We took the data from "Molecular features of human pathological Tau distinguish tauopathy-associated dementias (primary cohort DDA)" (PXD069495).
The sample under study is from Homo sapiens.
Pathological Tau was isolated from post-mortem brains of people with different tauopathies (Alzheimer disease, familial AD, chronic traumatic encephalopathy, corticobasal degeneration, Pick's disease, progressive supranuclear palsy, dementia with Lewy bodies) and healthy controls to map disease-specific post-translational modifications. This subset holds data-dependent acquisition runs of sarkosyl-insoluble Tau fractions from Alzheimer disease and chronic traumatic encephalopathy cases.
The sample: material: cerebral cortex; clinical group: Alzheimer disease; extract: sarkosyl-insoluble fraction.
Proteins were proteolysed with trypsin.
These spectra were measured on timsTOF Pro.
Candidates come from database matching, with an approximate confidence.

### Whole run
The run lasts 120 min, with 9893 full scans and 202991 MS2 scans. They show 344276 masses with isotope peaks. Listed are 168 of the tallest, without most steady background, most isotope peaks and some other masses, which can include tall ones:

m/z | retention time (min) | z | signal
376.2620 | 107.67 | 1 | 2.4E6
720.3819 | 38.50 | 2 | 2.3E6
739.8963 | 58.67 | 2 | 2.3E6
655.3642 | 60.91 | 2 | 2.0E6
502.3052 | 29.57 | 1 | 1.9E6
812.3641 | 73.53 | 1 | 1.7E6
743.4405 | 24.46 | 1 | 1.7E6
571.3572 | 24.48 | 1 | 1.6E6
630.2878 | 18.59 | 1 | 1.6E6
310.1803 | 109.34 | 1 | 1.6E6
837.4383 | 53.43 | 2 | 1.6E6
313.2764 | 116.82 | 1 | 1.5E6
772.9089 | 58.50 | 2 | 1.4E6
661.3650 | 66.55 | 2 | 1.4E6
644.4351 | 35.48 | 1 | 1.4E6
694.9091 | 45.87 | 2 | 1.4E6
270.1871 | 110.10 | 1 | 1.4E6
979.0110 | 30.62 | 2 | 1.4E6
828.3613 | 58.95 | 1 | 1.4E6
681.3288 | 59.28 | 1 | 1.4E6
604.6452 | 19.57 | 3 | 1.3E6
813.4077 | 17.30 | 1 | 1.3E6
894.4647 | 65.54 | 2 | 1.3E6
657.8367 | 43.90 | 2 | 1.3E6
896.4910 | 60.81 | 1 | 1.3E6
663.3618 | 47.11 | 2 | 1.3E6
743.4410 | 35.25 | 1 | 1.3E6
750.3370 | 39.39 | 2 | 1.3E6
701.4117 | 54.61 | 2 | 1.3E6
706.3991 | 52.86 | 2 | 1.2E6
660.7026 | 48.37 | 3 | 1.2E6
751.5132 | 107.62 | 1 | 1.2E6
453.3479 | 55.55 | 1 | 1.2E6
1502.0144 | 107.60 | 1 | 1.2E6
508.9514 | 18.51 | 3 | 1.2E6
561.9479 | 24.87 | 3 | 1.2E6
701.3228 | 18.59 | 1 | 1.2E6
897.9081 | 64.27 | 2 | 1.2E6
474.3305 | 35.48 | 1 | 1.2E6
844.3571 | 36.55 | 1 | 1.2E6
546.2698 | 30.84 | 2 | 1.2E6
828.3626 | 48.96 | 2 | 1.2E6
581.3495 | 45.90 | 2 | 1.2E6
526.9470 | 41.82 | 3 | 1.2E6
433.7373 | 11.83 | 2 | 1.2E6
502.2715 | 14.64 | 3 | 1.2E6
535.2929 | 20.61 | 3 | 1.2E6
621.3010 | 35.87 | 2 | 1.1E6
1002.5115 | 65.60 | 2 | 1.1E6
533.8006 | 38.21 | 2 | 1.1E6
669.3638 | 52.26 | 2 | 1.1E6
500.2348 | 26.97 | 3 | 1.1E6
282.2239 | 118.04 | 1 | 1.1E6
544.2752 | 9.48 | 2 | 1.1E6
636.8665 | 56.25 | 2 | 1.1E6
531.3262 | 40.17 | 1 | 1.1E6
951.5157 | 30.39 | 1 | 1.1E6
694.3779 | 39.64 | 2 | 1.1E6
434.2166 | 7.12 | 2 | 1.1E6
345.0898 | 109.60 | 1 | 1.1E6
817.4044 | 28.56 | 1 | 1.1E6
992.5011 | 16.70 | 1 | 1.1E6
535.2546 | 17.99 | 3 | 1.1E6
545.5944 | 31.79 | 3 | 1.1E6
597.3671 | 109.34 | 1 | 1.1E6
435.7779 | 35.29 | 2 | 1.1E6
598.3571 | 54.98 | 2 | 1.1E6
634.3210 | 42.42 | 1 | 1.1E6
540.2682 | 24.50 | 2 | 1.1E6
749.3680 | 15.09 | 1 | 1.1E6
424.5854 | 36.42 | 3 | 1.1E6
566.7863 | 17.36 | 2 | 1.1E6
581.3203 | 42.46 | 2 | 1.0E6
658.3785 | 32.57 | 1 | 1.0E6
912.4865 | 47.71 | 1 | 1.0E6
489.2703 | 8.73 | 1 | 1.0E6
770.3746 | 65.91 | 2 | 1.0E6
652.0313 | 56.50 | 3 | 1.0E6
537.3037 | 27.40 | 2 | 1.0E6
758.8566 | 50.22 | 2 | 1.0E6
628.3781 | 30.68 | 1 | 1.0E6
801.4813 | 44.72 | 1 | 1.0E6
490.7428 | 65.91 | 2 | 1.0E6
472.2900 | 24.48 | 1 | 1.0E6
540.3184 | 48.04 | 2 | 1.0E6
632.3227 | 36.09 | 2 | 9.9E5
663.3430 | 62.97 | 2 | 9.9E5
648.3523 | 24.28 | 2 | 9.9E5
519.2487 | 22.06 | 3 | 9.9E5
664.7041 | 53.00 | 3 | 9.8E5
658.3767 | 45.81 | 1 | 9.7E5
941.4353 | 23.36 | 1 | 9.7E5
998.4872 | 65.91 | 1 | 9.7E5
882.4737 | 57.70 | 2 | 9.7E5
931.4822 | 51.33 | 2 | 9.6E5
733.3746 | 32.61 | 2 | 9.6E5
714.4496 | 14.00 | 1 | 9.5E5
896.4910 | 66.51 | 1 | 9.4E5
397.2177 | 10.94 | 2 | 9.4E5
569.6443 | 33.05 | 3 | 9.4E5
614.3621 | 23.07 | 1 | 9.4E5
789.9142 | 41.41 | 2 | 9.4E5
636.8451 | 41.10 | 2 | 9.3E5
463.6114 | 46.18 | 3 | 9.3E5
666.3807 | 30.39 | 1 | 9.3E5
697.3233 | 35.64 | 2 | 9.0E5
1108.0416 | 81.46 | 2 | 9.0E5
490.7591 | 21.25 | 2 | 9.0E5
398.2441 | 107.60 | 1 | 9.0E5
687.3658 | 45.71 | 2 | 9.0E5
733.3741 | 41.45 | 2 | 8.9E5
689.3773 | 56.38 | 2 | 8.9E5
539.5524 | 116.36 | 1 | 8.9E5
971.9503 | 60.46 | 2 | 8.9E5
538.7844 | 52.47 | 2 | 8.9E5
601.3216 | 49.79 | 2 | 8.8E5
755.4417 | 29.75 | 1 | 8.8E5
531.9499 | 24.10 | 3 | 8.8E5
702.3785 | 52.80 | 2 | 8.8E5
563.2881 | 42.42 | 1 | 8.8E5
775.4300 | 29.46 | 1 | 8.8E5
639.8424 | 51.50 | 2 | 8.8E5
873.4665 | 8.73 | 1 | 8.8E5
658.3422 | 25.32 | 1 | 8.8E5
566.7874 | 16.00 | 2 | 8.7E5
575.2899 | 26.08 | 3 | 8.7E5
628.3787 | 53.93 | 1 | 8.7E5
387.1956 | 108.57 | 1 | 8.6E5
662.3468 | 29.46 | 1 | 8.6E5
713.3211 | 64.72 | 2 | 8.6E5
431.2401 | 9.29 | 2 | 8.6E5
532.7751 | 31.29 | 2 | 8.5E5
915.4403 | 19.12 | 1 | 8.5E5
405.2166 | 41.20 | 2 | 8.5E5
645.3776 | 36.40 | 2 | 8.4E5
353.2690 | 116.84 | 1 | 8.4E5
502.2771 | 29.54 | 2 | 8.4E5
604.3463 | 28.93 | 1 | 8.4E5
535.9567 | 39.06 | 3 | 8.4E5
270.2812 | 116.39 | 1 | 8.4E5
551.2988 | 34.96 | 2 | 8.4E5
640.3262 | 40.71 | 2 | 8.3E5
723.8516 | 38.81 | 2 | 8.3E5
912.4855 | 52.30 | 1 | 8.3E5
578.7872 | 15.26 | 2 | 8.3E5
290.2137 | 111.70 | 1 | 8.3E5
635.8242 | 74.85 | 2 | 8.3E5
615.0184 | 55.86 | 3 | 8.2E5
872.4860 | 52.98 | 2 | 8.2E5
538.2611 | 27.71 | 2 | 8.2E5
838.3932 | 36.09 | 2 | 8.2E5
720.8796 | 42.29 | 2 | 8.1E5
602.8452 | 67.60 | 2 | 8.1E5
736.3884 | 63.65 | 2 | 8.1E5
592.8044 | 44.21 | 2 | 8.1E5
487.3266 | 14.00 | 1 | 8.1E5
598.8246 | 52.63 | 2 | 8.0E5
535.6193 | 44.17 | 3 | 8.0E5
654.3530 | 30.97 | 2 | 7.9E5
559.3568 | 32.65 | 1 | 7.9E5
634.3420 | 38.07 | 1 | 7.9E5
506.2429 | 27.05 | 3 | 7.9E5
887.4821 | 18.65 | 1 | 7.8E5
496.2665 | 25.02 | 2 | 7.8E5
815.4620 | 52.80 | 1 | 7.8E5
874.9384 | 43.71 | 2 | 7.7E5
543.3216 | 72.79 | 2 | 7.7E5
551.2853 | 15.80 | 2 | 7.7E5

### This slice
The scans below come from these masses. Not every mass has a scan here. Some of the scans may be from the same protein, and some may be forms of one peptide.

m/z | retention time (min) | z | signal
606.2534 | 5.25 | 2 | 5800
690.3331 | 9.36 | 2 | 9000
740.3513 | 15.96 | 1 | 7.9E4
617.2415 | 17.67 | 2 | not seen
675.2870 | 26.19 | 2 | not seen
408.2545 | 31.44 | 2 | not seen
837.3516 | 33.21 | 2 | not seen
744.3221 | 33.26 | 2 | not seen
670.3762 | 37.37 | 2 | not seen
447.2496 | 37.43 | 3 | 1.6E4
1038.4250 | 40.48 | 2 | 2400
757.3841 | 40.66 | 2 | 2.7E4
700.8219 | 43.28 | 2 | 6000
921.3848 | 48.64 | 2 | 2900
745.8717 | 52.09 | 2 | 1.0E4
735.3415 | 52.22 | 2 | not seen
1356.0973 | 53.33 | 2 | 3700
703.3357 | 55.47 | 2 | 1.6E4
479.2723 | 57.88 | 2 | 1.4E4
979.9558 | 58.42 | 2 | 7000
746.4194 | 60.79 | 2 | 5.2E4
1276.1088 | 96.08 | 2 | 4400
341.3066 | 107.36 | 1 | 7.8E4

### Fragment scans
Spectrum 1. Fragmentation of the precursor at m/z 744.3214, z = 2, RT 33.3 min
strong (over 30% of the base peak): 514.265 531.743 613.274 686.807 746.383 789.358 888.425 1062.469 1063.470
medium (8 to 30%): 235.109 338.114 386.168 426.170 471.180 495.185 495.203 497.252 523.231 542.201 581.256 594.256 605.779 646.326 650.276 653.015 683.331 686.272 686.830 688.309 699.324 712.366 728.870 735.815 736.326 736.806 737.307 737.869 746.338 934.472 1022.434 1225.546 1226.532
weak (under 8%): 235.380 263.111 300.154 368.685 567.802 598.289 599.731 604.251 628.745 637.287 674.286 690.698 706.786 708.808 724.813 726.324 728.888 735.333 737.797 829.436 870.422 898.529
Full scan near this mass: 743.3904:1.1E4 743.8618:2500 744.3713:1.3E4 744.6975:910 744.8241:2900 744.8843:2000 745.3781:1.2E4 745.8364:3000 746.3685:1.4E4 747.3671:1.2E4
Top candidate: DFYC[+71.0371]VTC[+71.0371]HETK (prob. 99%)
Source protein: Four and a half LIM domains protein 1 (FHL1, Q13642)
Assignments: {"a2": 235.109, "b3": 426.170, "y4": 514.265, "y8-NH3^2+": 523.231, "y8^2+": 531.743, "internal TC[+71.0371]HE": 542.201, "y9^2+": 613.274, "y10^2+": 686.807, "y5": 688.309, "parent-NH3^2+": 735.815, "y6": 789.358, "y7-H2O": 870.422, "y7": 888.425, "y8": 1062.469, "y8 13C": 1063.470, "y9": 1225.546}

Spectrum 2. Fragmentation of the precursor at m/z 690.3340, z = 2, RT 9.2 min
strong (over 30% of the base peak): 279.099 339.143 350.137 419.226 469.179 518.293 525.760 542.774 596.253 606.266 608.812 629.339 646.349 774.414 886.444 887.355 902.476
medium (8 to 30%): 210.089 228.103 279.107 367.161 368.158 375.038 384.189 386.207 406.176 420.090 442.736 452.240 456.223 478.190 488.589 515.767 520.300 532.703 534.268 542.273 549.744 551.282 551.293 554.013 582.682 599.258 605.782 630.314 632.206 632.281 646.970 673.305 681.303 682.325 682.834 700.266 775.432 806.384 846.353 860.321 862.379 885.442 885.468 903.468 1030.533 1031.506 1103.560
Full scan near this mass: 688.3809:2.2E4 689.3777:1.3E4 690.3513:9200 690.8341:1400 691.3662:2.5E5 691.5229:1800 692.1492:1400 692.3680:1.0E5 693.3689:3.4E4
Top candidate: YDAQQQQVGTNK (prob. 99%)
Source protein: Prolow-density lipoprotein receptor-related protein 1 (LRP1, Q07954)
Assignments: {"b2": 279.099, "b3": 350.137, "internal QVGT": 386.207, "y4": 419.226, "y8-H2O^2+": 442.736, "internal AQQQ": 456.223, "b4": 478.190, "y9^2+": 515.767, "y5": 518.293, "y10-H2O^2+": 542.273, "y10-NH3^2+": 542.774, "y10^2+": 551.282, "y11^2+": 608.812, "y6": 646.349, "y7": 774.414, "b7": 862.379, "y8-NH3": 885.442, "y8": 902.476, "y9": 1030.533}

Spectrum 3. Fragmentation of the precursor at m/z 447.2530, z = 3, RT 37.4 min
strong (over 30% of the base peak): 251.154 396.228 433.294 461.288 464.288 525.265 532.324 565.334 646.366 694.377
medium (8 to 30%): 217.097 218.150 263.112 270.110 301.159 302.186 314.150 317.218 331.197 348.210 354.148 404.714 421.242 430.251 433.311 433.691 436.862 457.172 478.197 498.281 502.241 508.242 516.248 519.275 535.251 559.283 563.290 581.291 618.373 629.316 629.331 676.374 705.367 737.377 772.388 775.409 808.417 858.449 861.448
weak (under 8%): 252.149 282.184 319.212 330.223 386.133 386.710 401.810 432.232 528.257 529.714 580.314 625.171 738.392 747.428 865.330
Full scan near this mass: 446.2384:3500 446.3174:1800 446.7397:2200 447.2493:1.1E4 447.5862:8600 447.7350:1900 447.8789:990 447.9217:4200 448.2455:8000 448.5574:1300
Top candidate: LHPLANETFVAK (prob. 99%)
Source protein: Four and a half LIM domains protein 1 (FHL1, Q13642)
Assignments: {"y2": 218.150, "b2": 251.154, "internal PLA": 282.184, "y3": 317.218, "y7^2+": 404.714, "a4": 433.294, "b4": 461.288, "y4": 464.288, "internal PLANE": 525.265, "b5": 532.324, "y5": 565.334, "a6": 618.373, "b6": 646.366, "y6": 694.377, "b7": 775.409, "y7": 808.417, "b8-H2O": 858.449, "y8-H2O": 861.448}

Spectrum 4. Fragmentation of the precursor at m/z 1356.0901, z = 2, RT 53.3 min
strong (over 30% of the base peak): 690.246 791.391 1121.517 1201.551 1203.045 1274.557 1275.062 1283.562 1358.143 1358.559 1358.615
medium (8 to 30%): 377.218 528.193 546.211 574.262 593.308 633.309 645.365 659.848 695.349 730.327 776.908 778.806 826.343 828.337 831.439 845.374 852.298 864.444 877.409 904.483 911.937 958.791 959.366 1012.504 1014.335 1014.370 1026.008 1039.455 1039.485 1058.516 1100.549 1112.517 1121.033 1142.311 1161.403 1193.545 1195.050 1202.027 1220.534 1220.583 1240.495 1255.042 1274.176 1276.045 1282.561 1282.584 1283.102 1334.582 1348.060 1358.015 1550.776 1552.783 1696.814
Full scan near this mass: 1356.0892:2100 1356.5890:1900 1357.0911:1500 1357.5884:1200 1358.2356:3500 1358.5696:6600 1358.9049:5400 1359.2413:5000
Top candidate: GTNPC[+71.0371]SVNN[+0.9840]GDC[+71.0371]SQLC[+71.0371]LPTSETTR (prob. 30%); or GTNPC[+71.0371]SVN[+0.9840]NGDC[+71.0371]SQLC[+71.0371]LPTSETTR (prob. 10%); or GTN[+0.9840]PC[+71.0371]SVNNGDC[+71.0371]SQLC[+71.0371]LPTSETTR (prob. 5%); or something unlisted (prob. 55%)
Source protein: Prolow-density lipoprotein receptor-related protein 1 (LRP1, Q07954), if the peptide is right
Assignments under the best match: {"y3": 377.218, "y12-NH3^2+": 695.349, "b7": 730.327, "y7": 791.391, "b8-H2O": 826.343, "y8": 904.483}

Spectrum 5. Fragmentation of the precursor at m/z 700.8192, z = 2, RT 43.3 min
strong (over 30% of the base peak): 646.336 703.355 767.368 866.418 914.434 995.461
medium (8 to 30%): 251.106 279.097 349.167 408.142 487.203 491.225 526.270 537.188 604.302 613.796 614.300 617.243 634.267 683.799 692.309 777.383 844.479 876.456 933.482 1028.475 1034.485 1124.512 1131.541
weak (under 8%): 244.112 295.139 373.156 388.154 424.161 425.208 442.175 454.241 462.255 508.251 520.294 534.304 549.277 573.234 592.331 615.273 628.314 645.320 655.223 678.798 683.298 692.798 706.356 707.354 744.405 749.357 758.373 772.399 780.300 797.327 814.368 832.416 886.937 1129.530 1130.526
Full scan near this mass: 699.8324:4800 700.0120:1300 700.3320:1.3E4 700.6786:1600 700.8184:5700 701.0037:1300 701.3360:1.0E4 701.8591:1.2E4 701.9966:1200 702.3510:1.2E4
Top candidate: C[+71.0371]PTNFYLGSDGR (prob. 99%)
Source protein: Prolow-density lipoprotein receptor-related protein 1 (LRP1, Q07954)
Assignments: {"a2": 244.112, "b3": 373.156, "b4": 487.203, "y5": 491.225, "y6": 604.302, "y11^2+": 613.796, "b5-NH3": 617.243, "b5": 634.267, "parent-NH3^2+": 692.309, "y7-H2O": 749.357, "y7": 767.368, "b6-NH3": 780.300, "b6": 797.327, "y8": 914.434, "y9": 1028.475, "y10": 1129.530, "y10 13C": 1130.526}

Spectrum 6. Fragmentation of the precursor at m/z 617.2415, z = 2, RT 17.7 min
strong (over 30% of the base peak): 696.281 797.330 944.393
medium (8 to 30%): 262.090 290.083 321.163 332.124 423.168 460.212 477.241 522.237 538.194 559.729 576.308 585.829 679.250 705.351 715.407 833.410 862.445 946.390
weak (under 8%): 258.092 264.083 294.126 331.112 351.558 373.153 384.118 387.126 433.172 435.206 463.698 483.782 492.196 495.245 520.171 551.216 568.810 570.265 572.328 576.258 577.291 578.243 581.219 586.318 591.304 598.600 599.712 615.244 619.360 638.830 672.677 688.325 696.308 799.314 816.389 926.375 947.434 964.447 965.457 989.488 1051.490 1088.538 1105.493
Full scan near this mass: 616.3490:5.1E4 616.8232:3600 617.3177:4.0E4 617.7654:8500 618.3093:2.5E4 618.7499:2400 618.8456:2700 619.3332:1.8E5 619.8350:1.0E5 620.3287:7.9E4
Top candidate: DC[+71.0371]FTC[+71.0371]SNC[+71.0371]K (prob. 99%)
Source protein: Four and a half LIM domains protein 1 (FHL1, Q13642)
Assignments: {"a2": 262.090, "b2": 290.083, "y2": 321.163, "y3": 435.206, "y7-H2O^2+": 463.698, "y4": 522.237, "b4": 538.194, "y8-NH3^2+": 551.216, "y8^2+": 559.729, "y5-NH3": 679.250, "y5": 696.281, "y6": 797.330, "y7-H2O": 926.375, "y7": 944.393}

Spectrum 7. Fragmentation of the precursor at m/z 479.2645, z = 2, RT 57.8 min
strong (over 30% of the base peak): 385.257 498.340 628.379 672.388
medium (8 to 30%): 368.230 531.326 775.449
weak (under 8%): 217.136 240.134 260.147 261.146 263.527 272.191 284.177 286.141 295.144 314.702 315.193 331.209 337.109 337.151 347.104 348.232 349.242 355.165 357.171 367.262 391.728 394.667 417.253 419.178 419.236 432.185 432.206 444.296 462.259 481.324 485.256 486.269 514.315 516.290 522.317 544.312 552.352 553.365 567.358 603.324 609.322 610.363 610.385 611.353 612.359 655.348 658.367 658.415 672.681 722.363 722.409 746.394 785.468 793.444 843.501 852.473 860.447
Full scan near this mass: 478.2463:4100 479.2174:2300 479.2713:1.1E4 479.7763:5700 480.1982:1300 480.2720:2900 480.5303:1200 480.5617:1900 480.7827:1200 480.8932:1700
Top candidate: DGLC[+71.0371]IPLR (prob. 95%)
Source protein: Prolow-density lipoprotein receptor-related protein 1 (LRP1, Q07954)
Assignments: {"b3": 286.141, "y3-NH3": 368.230, "y3": 385.257, "y4": 498.340, "y5": 672.388, "y6": 785.468}

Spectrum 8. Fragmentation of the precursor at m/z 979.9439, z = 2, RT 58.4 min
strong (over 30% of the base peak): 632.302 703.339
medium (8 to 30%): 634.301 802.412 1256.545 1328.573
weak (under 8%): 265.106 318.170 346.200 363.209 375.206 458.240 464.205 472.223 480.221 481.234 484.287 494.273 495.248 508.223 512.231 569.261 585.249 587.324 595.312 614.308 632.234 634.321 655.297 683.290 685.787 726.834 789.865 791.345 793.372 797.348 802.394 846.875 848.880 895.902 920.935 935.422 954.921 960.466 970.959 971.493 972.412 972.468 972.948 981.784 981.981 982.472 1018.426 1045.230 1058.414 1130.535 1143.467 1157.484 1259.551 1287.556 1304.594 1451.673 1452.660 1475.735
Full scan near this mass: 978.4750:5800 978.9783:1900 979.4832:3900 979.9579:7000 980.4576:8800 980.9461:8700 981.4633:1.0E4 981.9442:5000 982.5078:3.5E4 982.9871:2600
Top candidate: LGC[+71.0371]YFC[+71.0371]NDVVAPGDSTR (prob. 90%)
Source protein: Ubiquitin-like modifier-activating enzyme ATG7 (ATG7, O95352)
Assignments: {"b4": 508.223, "y6": 632.302, "b5": 655.297, "y7": 703.339, "y8": 802.412, "b8": 1058.414, "y11": 1130.535, "b9": 1157.484, "b10": 1256.545, "y12-NH3": 1287.556, "y12": 1304.594, "y13": 1451.673}

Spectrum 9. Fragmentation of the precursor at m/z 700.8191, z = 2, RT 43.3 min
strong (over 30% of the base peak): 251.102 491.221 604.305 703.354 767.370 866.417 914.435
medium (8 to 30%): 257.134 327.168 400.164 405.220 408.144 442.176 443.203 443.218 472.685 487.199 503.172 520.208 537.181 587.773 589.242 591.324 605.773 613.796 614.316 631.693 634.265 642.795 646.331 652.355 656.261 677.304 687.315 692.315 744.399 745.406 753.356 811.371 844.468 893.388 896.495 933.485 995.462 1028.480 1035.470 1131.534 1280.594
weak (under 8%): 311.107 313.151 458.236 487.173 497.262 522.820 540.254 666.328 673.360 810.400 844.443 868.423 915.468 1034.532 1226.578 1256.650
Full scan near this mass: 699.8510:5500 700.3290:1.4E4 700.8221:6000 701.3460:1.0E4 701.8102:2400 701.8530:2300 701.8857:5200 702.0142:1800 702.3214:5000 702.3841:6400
Same precursor as scan 5 and at about the same time. The peaks in common include that scan's b4, b5, y5, y6, y7, y8, y9 and y11^2+.
Top candidate: C[+71.0371]PTNFYLGSDGR (prob. 99%)
Source protein: Prolow-density lipoprotein receptor-related protein 1 (LRP1, Q07954)
Assignments: {"internal PTN": 313.151, "b4": 487.199, "y5": 491.221, "y6": 604.305, "y11^2+": 613.796, "b5": 634.265, "y7": 767.370, "b7-NH3": 893.388, "y8": 914.435, "y9": 1028.480, "y11": 1226.578}

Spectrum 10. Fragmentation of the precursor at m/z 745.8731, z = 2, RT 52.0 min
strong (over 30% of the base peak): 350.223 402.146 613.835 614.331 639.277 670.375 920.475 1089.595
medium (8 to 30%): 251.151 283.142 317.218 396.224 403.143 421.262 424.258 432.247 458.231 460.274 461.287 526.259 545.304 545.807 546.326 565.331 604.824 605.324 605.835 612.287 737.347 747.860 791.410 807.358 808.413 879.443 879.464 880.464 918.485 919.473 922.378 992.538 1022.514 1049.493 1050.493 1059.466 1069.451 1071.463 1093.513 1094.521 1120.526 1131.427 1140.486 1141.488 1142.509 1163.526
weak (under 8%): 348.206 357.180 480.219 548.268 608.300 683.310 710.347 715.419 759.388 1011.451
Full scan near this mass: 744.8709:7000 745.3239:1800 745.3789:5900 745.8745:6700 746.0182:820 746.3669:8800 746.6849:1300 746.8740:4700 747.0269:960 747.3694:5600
Compared with scan 3, this peptide measures about 150.99 Da heavier. Shared peaks include scan 3's y3, y5 and y7. Moved by the same mass: that scan's b2 to 402.146 (b3 here), b4 to 612.287 (b5 here), b5 to 683.310 (b6 here).
Top candidate: C[+47.9847]LHPLANETFVAK (prob. 90%)
Source protein: Four and a half LIM domains protein 1 (FHL1, Q13642)
Assignments: {"y3": 317.218, "internal LHP": 348.206, "internal PLAN": 396.224, "b3": 402.146, "internal LHPL": 461.287, "y10^2+": 545.304, "y5": 565.331, "y11-H2O^2+": 604.824, "y11-NH3^2+": 605.324, "b5": 612.287, "y11^2+": 613.835, "y11^2+ 13C": 614.331, "y12^2+": 670.375, "b6": 683.310, "parent-NH3^2+": 737.347, "y7": 808.413, "y8": 879.464, "y9": 992.538, "y10": 1089.595}

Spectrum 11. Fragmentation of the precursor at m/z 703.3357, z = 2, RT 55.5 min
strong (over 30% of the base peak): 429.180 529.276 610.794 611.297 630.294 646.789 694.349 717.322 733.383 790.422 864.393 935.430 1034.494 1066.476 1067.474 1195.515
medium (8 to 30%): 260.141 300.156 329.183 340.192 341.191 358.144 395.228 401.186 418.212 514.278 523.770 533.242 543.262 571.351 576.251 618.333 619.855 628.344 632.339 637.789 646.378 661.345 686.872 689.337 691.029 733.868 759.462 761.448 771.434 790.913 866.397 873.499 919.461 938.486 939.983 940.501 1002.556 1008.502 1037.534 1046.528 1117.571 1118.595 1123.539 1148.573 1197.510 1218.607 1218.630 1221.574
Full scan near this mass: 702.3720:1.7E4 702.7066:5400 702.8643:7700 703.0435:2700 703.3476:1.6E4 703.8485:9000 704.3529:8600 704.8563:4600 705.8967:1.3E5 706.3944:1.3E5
Top candidate: LPEMAFSPDC[+71.0371]PK (prob. 99%)
Source protein: Ubiquitin-like modifier-activating enzyme ATG7 (ATG7, O95352)
Assignments: {"b3": 340.192, "internal PEM": 358.144, "y3-NH3": 401.186, "y3": 418.212, "internal PEMA": 429.180, "y4": 533.242, "internal PEMAF": 576.251, "y5": 630.294, "y11-H2O^2+": 637.789, "y11^2+": 646.789, "a6": 661.345, "b6": 689.337, "y6": 717.322, "y7": 864.393, "y8": 935.430, "y9": 1066.476, "y9 13C": 1067.474, "y10": 1195.515}

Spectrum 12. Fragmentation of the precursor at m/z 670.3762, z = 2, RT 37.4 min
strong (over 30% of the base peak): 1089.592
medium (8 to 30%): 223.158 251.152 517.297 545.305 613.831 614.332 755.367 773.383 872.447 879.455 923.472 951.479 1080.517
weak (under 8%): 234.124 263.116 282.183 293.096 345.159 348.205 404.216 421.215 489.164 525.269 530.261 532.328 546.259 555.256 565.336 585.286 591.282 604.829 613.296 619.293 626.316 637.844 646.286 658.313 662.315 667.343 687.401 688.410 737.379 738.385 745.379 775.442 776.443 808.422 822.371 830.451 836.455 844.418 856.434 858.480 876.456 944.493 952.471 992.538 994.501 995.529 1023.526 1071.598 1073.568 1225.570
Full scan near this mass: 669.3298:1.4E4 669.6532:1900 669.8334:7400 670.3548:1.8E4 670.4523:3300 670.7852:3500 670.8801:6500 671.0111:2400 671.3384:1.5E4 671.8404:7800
The same neutral mass as scan 3, at another charge and at about the same time. Shared peaks include that scan's b2, b5, y5 and y7.
Top candidate: LHPLANETFVAK (prob. 99%)
Source protein: Four and a half LIM domains protein 1 (FHL1, Q13642)
Assignments: {"a2": 223.158, "b2": 251.152, "internal PLA": 282.183, "b3": 348.205, "internal PLANE": 525.269, "b5": 532.328, "y10^2+": 545.305, "y5": 565.336, "y11-H2O^2+": 604.829, "y11^2+": 613.831, "y11^2+ 13C": 614.332, "internal PLANET": 626.316, "y7": 808.422, "b8": 876.456, "y8": 879.455, "y9": 992.538, "a9": 995.529, "b9": 1023.526, "y10-H2O": 1071.598, "y10": 1089.592}

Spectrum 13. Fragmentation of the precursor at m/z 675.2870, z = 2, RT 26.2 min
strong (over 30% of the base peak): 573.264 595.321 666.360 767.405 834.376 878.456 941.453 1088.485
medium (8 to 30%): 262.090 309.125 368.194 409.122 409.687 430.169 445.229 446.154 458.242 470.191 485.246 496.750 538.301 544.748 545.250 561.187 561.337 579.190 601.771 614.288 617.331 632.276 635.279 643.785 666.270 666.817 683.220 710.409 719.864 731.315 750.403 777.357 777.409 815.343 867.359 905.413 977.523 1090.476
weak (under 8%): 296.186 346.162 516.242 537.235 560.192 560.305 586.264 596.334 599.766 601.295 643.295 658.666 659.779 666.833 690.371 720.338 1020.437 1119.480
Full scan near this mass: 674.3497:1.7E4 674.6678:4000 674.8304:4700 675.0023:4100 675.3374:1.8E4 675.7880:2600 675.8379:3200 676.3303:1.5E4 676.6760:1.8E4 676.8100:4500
Top candidate: SC[+71.0371]M[+15.9949]C[+71.0371]TAGYSLR (prob. 99%)
Source protein: Prolow-density lipoprotein receptor-related protein 1 (LRP1, Q07954)
Assignments: {"b2": 262.090, "b3": 409.122, "y4": 538.301, "y9^2+": 544.748, "y9^2+ 13C": 545.250, "y5": 595.321, "y6": 666.360, "y7": 767.405, "y8": 941.453, "y9": 1088.485}
Apparently also in the isolation window: DSQDAGGFGPEDR, 2+, precursor 675.78. Ions: b4 446.154, y4 516.242, y5 573.264, y6 720.338, y7 777.357, y8 834.376, y9 905.413, y10 1020.437

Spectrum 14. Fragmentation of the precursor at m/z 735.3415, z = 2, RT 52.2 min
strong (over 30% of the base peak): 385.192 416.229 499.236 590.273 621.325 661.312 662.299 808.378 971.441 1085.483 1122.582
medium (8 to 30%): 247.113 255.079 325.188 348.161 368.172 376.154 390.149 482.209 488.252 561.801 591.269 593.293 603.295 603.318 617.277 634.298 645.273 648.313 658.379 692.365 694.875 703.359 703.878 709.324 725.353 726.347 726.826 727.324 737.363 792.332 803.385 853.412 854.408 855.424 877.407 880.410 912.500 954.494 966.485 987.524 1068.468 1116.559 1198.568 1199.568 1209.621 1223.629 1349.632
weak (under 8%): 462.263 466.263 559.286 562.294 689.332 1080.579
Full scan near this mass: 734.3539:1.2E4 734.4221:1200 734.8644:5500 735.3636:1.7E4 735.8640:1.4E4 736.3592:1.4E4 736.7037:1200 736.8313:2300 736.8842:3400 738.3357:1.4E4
Top candidate: C[+71.0371]PLNYFAC[+71.0371]PSGR (prob. 99%)
Source protein: Prolow-density lipoprotein receptor-related protein 1 (LRP1, Q07954)
Assignments: {"internal PLN": 325.188, "b3": 385.192, "y4": 416.229, "b4-NH3": 482.209, "internal PLNY": 488.252, "b4": 499.236, "y5": 590.273, "y10-NH3^2+": 591.269, "b5-NH3": 645.273, "y11^2+": 648.313, "y6": 661.312, "b5": 662.299, "parent-NH3^2+": 726.826, "parent-NH3^2+ 13C": 727.324, "b6-NH3": 792.332, "y7": 808.378, "b7": 880.410, "y8": 971.441, "y9-NH3": 1068.468, "y9": 1085.483, "y10": 1198.568, "y10 13C": 1199.568}
Apparently also in the isolation window: VM[+15.9949]TPAVYAPYDVK, 2+, precursor 735.37. Ions: b2 247.113, b3 348.161, y5 621.325, y6 692.365, y7 855.424, y8 954.494, y10 1122.582, y11 1223.629

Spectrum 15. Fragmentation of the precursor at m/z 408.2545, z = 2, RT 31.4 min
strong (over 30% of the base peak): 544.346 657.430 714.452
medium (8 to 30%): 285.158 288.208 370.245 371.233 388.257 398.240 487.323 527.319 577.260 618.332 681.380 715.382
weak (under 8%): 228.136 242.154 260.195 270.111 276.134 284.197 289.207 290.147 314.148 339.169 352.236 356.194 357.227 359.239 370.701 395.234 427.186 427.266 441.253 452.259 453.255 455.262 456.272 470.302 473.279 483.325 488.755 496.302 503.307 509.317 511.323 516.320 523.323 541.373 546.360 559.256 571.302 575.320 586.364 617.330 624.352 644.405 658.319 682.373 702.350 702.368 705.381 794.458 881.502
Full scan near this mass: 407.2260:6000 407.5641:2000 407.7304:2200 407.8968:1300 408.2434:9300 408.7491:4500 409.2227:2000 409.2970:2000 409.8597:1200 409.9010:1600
Top candidate: TGIGVQLK (prob. 98%)
Source protein: Prolow-density lipoprotein receptor-related protein 1 (LRP1, Q07954)
Assignments: {"internal VQ": 228.136, "y2": 260.195, "internal GVQ": 285.158, "y3-H2O": 370.245, "y3-NH3": 371.233, "y3": 388.257, "internal IGVQ": 398.240, "y4-NH3": 470.302, "y4": 487.323, "y5-NH3": 527.319, "y5": 544.346, "y6": 657.430, "y7": 714.452}

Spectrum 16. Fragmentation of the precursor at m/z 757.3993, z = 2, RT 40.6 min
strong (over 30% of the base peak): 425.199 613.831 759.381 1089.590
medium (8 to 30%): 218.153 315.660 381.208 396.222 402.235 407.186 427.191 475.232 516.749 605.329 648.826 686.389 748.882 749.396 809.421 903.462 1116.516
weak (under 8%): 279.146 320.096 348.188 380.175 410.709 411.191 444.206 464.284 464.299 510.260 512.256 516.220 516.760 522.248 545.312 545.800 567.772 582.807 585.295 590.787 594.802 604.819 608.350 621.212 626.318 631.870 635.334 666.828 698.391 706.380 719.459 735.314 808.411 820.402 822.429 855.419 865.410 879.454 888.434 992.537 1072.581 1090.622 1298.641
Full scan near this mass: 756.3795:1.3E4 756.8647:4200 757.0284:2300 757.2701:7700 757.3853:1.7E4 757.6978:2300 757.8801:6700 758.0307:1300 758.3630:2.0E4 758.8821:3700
Relative to scan 10, this peptide measures about 23.05 Da heavier. Recurring here: that scan's y7, y8, y9, y10 and y11^2+. Shifted by that mass: scan 10's b3 to 425.199, b5 to 635.334, b6 to 706.380.
Top candidate: C[+71.0371]LHPLANETFVAK (prob. 99%)
Source protein: Four and a half LIM domains protein 1 (FHL1, Q13642)
Assignments: {"y2": 218.153, "internal TFV": 348.188, "internal PLAN": 396.222, "b3-H2O": 407.186, "b7^2+": 410.709, "b3": 425.199, "y4": 464.284, "b8^2+": 475.232, "b9-H2O^2+": 516.749, "b4": 522.248, "b10-NH3^2+": 590.787, "y11-H2O^2+": 604.819, "y11^2+": 613.831, "internal PLANET": 626.318, "b5": 635.334, "b11^2+": 648.826, "b6": 706.380, "parent-NH3^2+": 748.882, "y7": 808.411, "b7": 820.402, "y8": 879.454, "y9": 992.537, "y10-NH3": 1072.581, "y10": 1089.590}

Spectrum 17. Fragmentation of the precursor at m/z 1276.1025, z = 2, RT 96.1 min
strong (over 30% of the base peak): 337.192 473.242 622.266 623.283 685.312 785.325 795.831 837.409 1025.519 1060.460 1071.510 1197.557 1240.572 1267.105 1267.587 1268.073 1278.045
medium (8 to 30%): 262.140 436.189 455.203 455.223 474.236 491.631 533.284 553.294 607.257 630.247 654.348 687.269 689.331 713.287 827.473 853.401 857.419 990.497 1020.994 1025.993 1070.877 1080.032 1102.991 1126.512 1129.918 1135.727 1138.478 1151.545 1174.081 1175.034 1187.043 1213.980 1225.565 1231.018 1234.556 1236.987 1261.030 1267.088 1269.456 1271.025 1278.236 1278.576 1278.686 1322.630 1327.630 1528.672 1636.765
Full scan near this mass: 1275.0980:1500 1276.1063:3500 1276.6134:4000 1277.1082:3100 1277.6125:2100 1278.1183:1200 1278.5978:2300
Top candidate: TGLSNPDGLAVDWVGGNLYWC[+71.0371]DK (prob. 90%)
Source protein: Prolow-density lipoprotein receptor-related protein 1 (LRP1, Q07954)
Assignments: {"y2": 262.140, "y3": 436.189, "b5-H2O": 455.223, "b5": 473.242, "y4": 622.266, "b7": 685.312, "y5": 785.325, "b9-H2O": 837.409, "b11": 1025.519, "y9": 1126.512, "y10": 1225.565, "parent-H2O^2+": 1267.088, "parent-NH3^2+": 1267.587, "b17-NH3": 1636.765}

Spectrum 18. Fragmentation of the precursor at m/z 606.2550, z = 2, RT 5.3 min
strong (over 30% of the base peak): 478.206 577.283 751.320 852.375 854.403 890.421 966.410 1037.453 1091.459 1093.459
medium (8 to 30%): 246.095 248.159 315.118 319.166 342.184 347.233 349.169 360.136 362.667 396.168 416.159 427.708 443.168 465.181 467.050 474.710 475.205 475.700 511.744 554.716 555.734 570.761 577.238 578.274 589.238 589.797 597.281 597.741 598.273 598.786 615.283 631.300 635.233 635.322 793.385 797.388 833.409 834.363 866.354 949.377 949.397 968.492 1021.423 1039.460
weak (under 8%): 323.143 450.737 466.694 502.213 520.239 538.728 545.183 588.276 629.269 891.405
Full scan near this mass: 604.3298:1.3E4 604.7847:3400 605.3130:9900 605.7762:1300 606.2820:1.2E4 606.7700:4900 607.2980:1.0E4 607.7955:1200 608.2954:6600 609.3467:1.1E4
Top candidate: C[+71.0371]ANTC[+71.0371]VEC[+71.0371]R (prob. 99%)
Source protein: Four and a half LIM domains protein 1 (FHL1, Q13642)
Assignments: {"b2": 246.095, "y2": 349.169, "b3": 360.136, "b4-H2O": 443.168, "y7-H2O^2+": 474.710, "y7-NH3^2+": 475.205, "y3": 478.206, "y4": 577.283, "parent-NH3^2+": 597.741, "b5": 635.233, "y5": 751.320, "y6-H2O": 834.363, "y6": 852.375, "y7-NH3": 949.377, "y7": 966.410, "y8": 1037.453}

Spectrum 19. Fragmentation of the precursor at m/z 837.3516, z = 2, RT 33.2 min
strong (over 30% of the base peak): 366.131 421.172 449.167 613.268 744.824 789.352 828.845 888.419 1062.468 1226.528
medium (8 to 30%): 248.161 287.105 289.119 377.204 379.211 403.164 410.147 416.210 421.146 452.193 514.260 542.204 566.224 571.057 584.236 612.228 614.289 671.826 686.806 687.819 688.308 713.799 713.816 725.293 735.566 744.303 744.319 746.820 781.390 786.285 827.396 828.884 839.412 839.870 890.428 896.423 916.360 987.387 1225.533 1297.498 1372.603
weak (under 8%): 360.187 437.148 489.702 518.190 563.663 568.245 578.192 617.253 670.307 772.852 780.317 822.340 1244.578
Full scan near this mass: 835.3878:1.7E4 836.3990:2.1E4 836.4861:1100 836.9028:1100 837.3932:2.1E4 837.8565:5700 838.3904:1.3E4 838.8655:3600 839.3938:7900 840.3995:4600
Against scan 1, this peptide measures about 186.06 Da heavier. The peaks in common include that scan's y4, y5, y6, y7, y8, y9, y9^2+ and y10^2+. Shifted by that mass: that scan's b3 to 612.228 (b5 here).
Top candidate: GEDFYC[+71.0371]VTC[+71.0371]HETK (prob. 99%)
Source protein: Four and a half LIM domains protein 1 (FHL1, Q13642)
Assignments: {"y2": 248.161, "y3": 377.204, "a4": 421.172, "b4": 449.167, "y4": 514.260, "internal TC[+71.0371]HE": 542.204, "a5": 584.236, "b5": 612.228, "y9^2+": 613.268, "y5-H2O": 670.307, "y10^2+": 686.806, "y5": 688.308, "y11^2+": 744.319, "y11^2+ 13C": 744.824, "b6": 786.285, "y6": 789.352, "parent-NH3^2+": 828.845, "y7": 888.419, "y8": 1062.468, "y9": 1225.533, "b10": 1297.498, "y10": 1372.603}

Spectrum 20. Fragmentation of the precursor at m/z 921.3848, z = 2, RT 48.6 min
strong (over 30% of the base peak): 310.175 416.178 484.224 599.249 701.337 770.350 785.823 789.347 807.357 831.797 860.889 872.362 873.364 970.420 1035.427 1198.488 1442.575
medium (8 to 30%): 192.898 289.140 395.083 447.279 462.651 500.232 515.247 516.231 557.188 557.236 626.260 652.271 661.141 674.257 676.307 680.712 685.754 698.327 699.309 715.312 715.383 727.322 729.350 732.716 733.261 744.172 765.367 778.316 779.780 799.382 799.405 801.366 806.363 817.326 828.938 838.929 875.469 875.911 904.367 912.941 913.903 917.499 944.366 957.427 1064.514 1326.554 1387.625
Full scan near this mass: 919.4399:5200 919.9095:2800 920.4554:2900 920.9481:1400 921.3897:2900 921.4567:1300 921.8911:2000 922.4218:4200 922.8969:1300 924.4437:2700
Top candidate: TAVEDQYYC[+71.0371]VDC[+71.0371]YK (prob. 99%)
Source protein: Four and a half LIM domains protein 1 (FHL1, Q13642)
Assignments: {"y2": 310.175, "y3": 484.224, "b5": 516.231, "y4": 599.249, "y5": 698.327, "y11^2+": 785.823, "b7-H2O": 789.347, "b7": 807.357, "y6": 872.362, "y6 13C": 873.364, "b8": 970.420, "y7": 1035.427, "y8": 1198.488, "y9": 1326.554}

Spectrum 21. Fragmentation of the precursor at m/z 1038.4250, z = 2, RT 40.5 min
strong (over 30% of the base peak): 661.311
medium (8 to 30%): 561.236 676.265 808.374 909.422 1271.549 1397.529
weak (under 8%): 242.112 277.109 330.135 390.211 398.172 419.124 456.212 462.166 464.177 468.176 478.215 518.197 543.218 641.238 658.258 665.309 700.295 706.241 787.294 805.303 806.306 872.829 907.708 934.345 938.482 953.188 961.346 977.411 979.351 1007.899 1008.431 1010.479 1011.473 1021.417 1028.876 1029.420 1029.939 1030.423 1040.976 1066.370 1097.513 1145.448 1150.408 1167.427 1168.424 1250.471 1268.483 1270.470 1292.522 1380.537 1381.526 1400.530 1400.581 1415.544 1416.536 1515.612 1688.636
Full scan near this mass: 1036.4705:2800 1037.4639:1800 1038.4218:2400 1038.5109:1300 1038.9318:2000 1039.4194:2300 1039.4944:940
Top candidate: TC[+71.0371]ADVDEC[+71.0371]STTFPC[+71.0371]SQR (prob. 99%)
Source protein: Prolow-density lipoprotein receptor-related protein 1 (LRP1, Q07954)
Assignments: {"y3": 390.211, "internal DEC[+71.0371]": 419.124, "b4": 462.166, "b5-H2O": 543.218, "b5": 561.236, "b6-H2O": 658.258, "y5": 661.311, "b6": 676.265, "b7-H2O": 787.294, "b7": 805.303, "y6": 808.374, "y7": 909.422, "b8-H2O": 961.346, "b8": 979.351, "y8": 1010.479, "parent-H2O^2+": 1029.420, "b9": 1066.370, "y9": 1097.513, "b10": 1167.427, "b10 13C": 1168.424, "b11-H2O": 1250.471, "b11": 1268.483, "y10": 1271.549, "b12-H2O": 1397.529, "y11": 1400.581, "b12": 1415.544, "b12 13C": 1416.536, "y12": 1515.612}

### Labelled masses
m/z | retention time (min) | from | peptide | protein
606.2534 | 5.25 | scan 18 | C[+71.0371]ANTC[+71.0371]VEC[+71.0371]R | FHL1
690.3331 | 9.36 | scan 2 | YDAQQQQVGTNK | LRP1
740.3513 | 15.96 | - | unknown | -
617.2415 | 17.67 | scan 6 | DC[+71.0371]FTC[+71.0371]SNC[+71.0371]K | FHL1
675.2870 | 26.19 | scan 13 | SC[+71.0371]M[+15.9949]C[+71.0371]TAGYSLR | LRP1
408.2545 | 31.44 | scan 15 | TGIGVQLK | LRP1
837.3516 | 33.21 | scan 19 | GEDFYC[+71.0371]VTC[+71.0371]HETK | FHL1
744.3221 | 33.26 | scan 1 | DFYC[+71.0371]VTC[+71.0371]HETK | FHL1
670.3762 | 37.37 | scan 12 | LHPLANETFVAK | FHL1
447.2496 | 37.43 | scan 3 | LHPLANETFVAK | FHL1
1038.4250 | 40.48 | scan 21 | TC[+71.0371]ADVDEC[+71.0371]STTFPC[+71.0371]SQR | LRP1
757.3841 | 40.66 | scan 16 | C[+71.0371]LHPLANETFVAK | FHL1
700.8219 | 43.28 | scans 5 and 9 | C[+71.0371]PTNFYLGSDGR | LRP1
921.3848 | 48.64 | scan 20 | TAVEDQYYC[+71.0371]VDC[+71.0371]YK | FHL1
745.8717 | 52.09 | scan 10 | C[+47.9847]LHPLANETFVAK | FHL1
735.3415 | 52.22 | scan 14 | C[+71.0371]PLNYFAC[+71.0371]PSGR | LRP1
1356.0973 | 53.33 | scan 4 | GTNPC[+71.0371]SVNN[+0.9840]GDC[+71.0371]SQLC[+71.0371]LPTSETTR (only a guess) | LRP1, if the peptide is right
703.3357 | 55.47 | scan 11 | LPEMAFSPDC[+71.0371]PK | ATG7
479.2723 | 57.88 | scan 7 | DGLC[+71.0371]IPLR | LRP1
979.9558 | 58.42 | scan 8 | LGC[+71.0371]YFC[+71.0371]NDVVAPGDSTR | ATG7
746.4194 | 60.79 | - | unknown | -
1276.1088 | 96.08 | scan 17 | TGLSNPDGLAVDWVGGNLYWC[+71.0371]DK | LRP1
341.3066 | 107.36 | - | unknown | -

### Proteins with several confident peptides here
- Scans 1, 3, 6, 10, 12, 16, 18, 19 and 20: 7 peptides of Four and a half LIM domains protein 1 (FHL1, Q13642). These scans cover residues 36-44, 71-83, 125-133, 145-157 and 201-214 of its 323 residues.
- Scans 2, 5, 7, 9, 13, 14, 15, 17 and 21: 8 peptides of Prolow-density lipoprotein receptor-related protein 1 (LRP1, Q07954). These scans cover residues 795-806, 1072-1079, 1870-1880, 2136-2143, 2696-2707, 2979-2995, 3099-3121 and 3317-3328 of its 4544 residues. Scan 4 may belong here too.
- Scans 8 and 11: 2 peptides of Ubiquitin-like modifier-activating enzyme ATG7 (ATG7, O95352). These scans cover residues 289-300 and 548-564 of its 703 residues.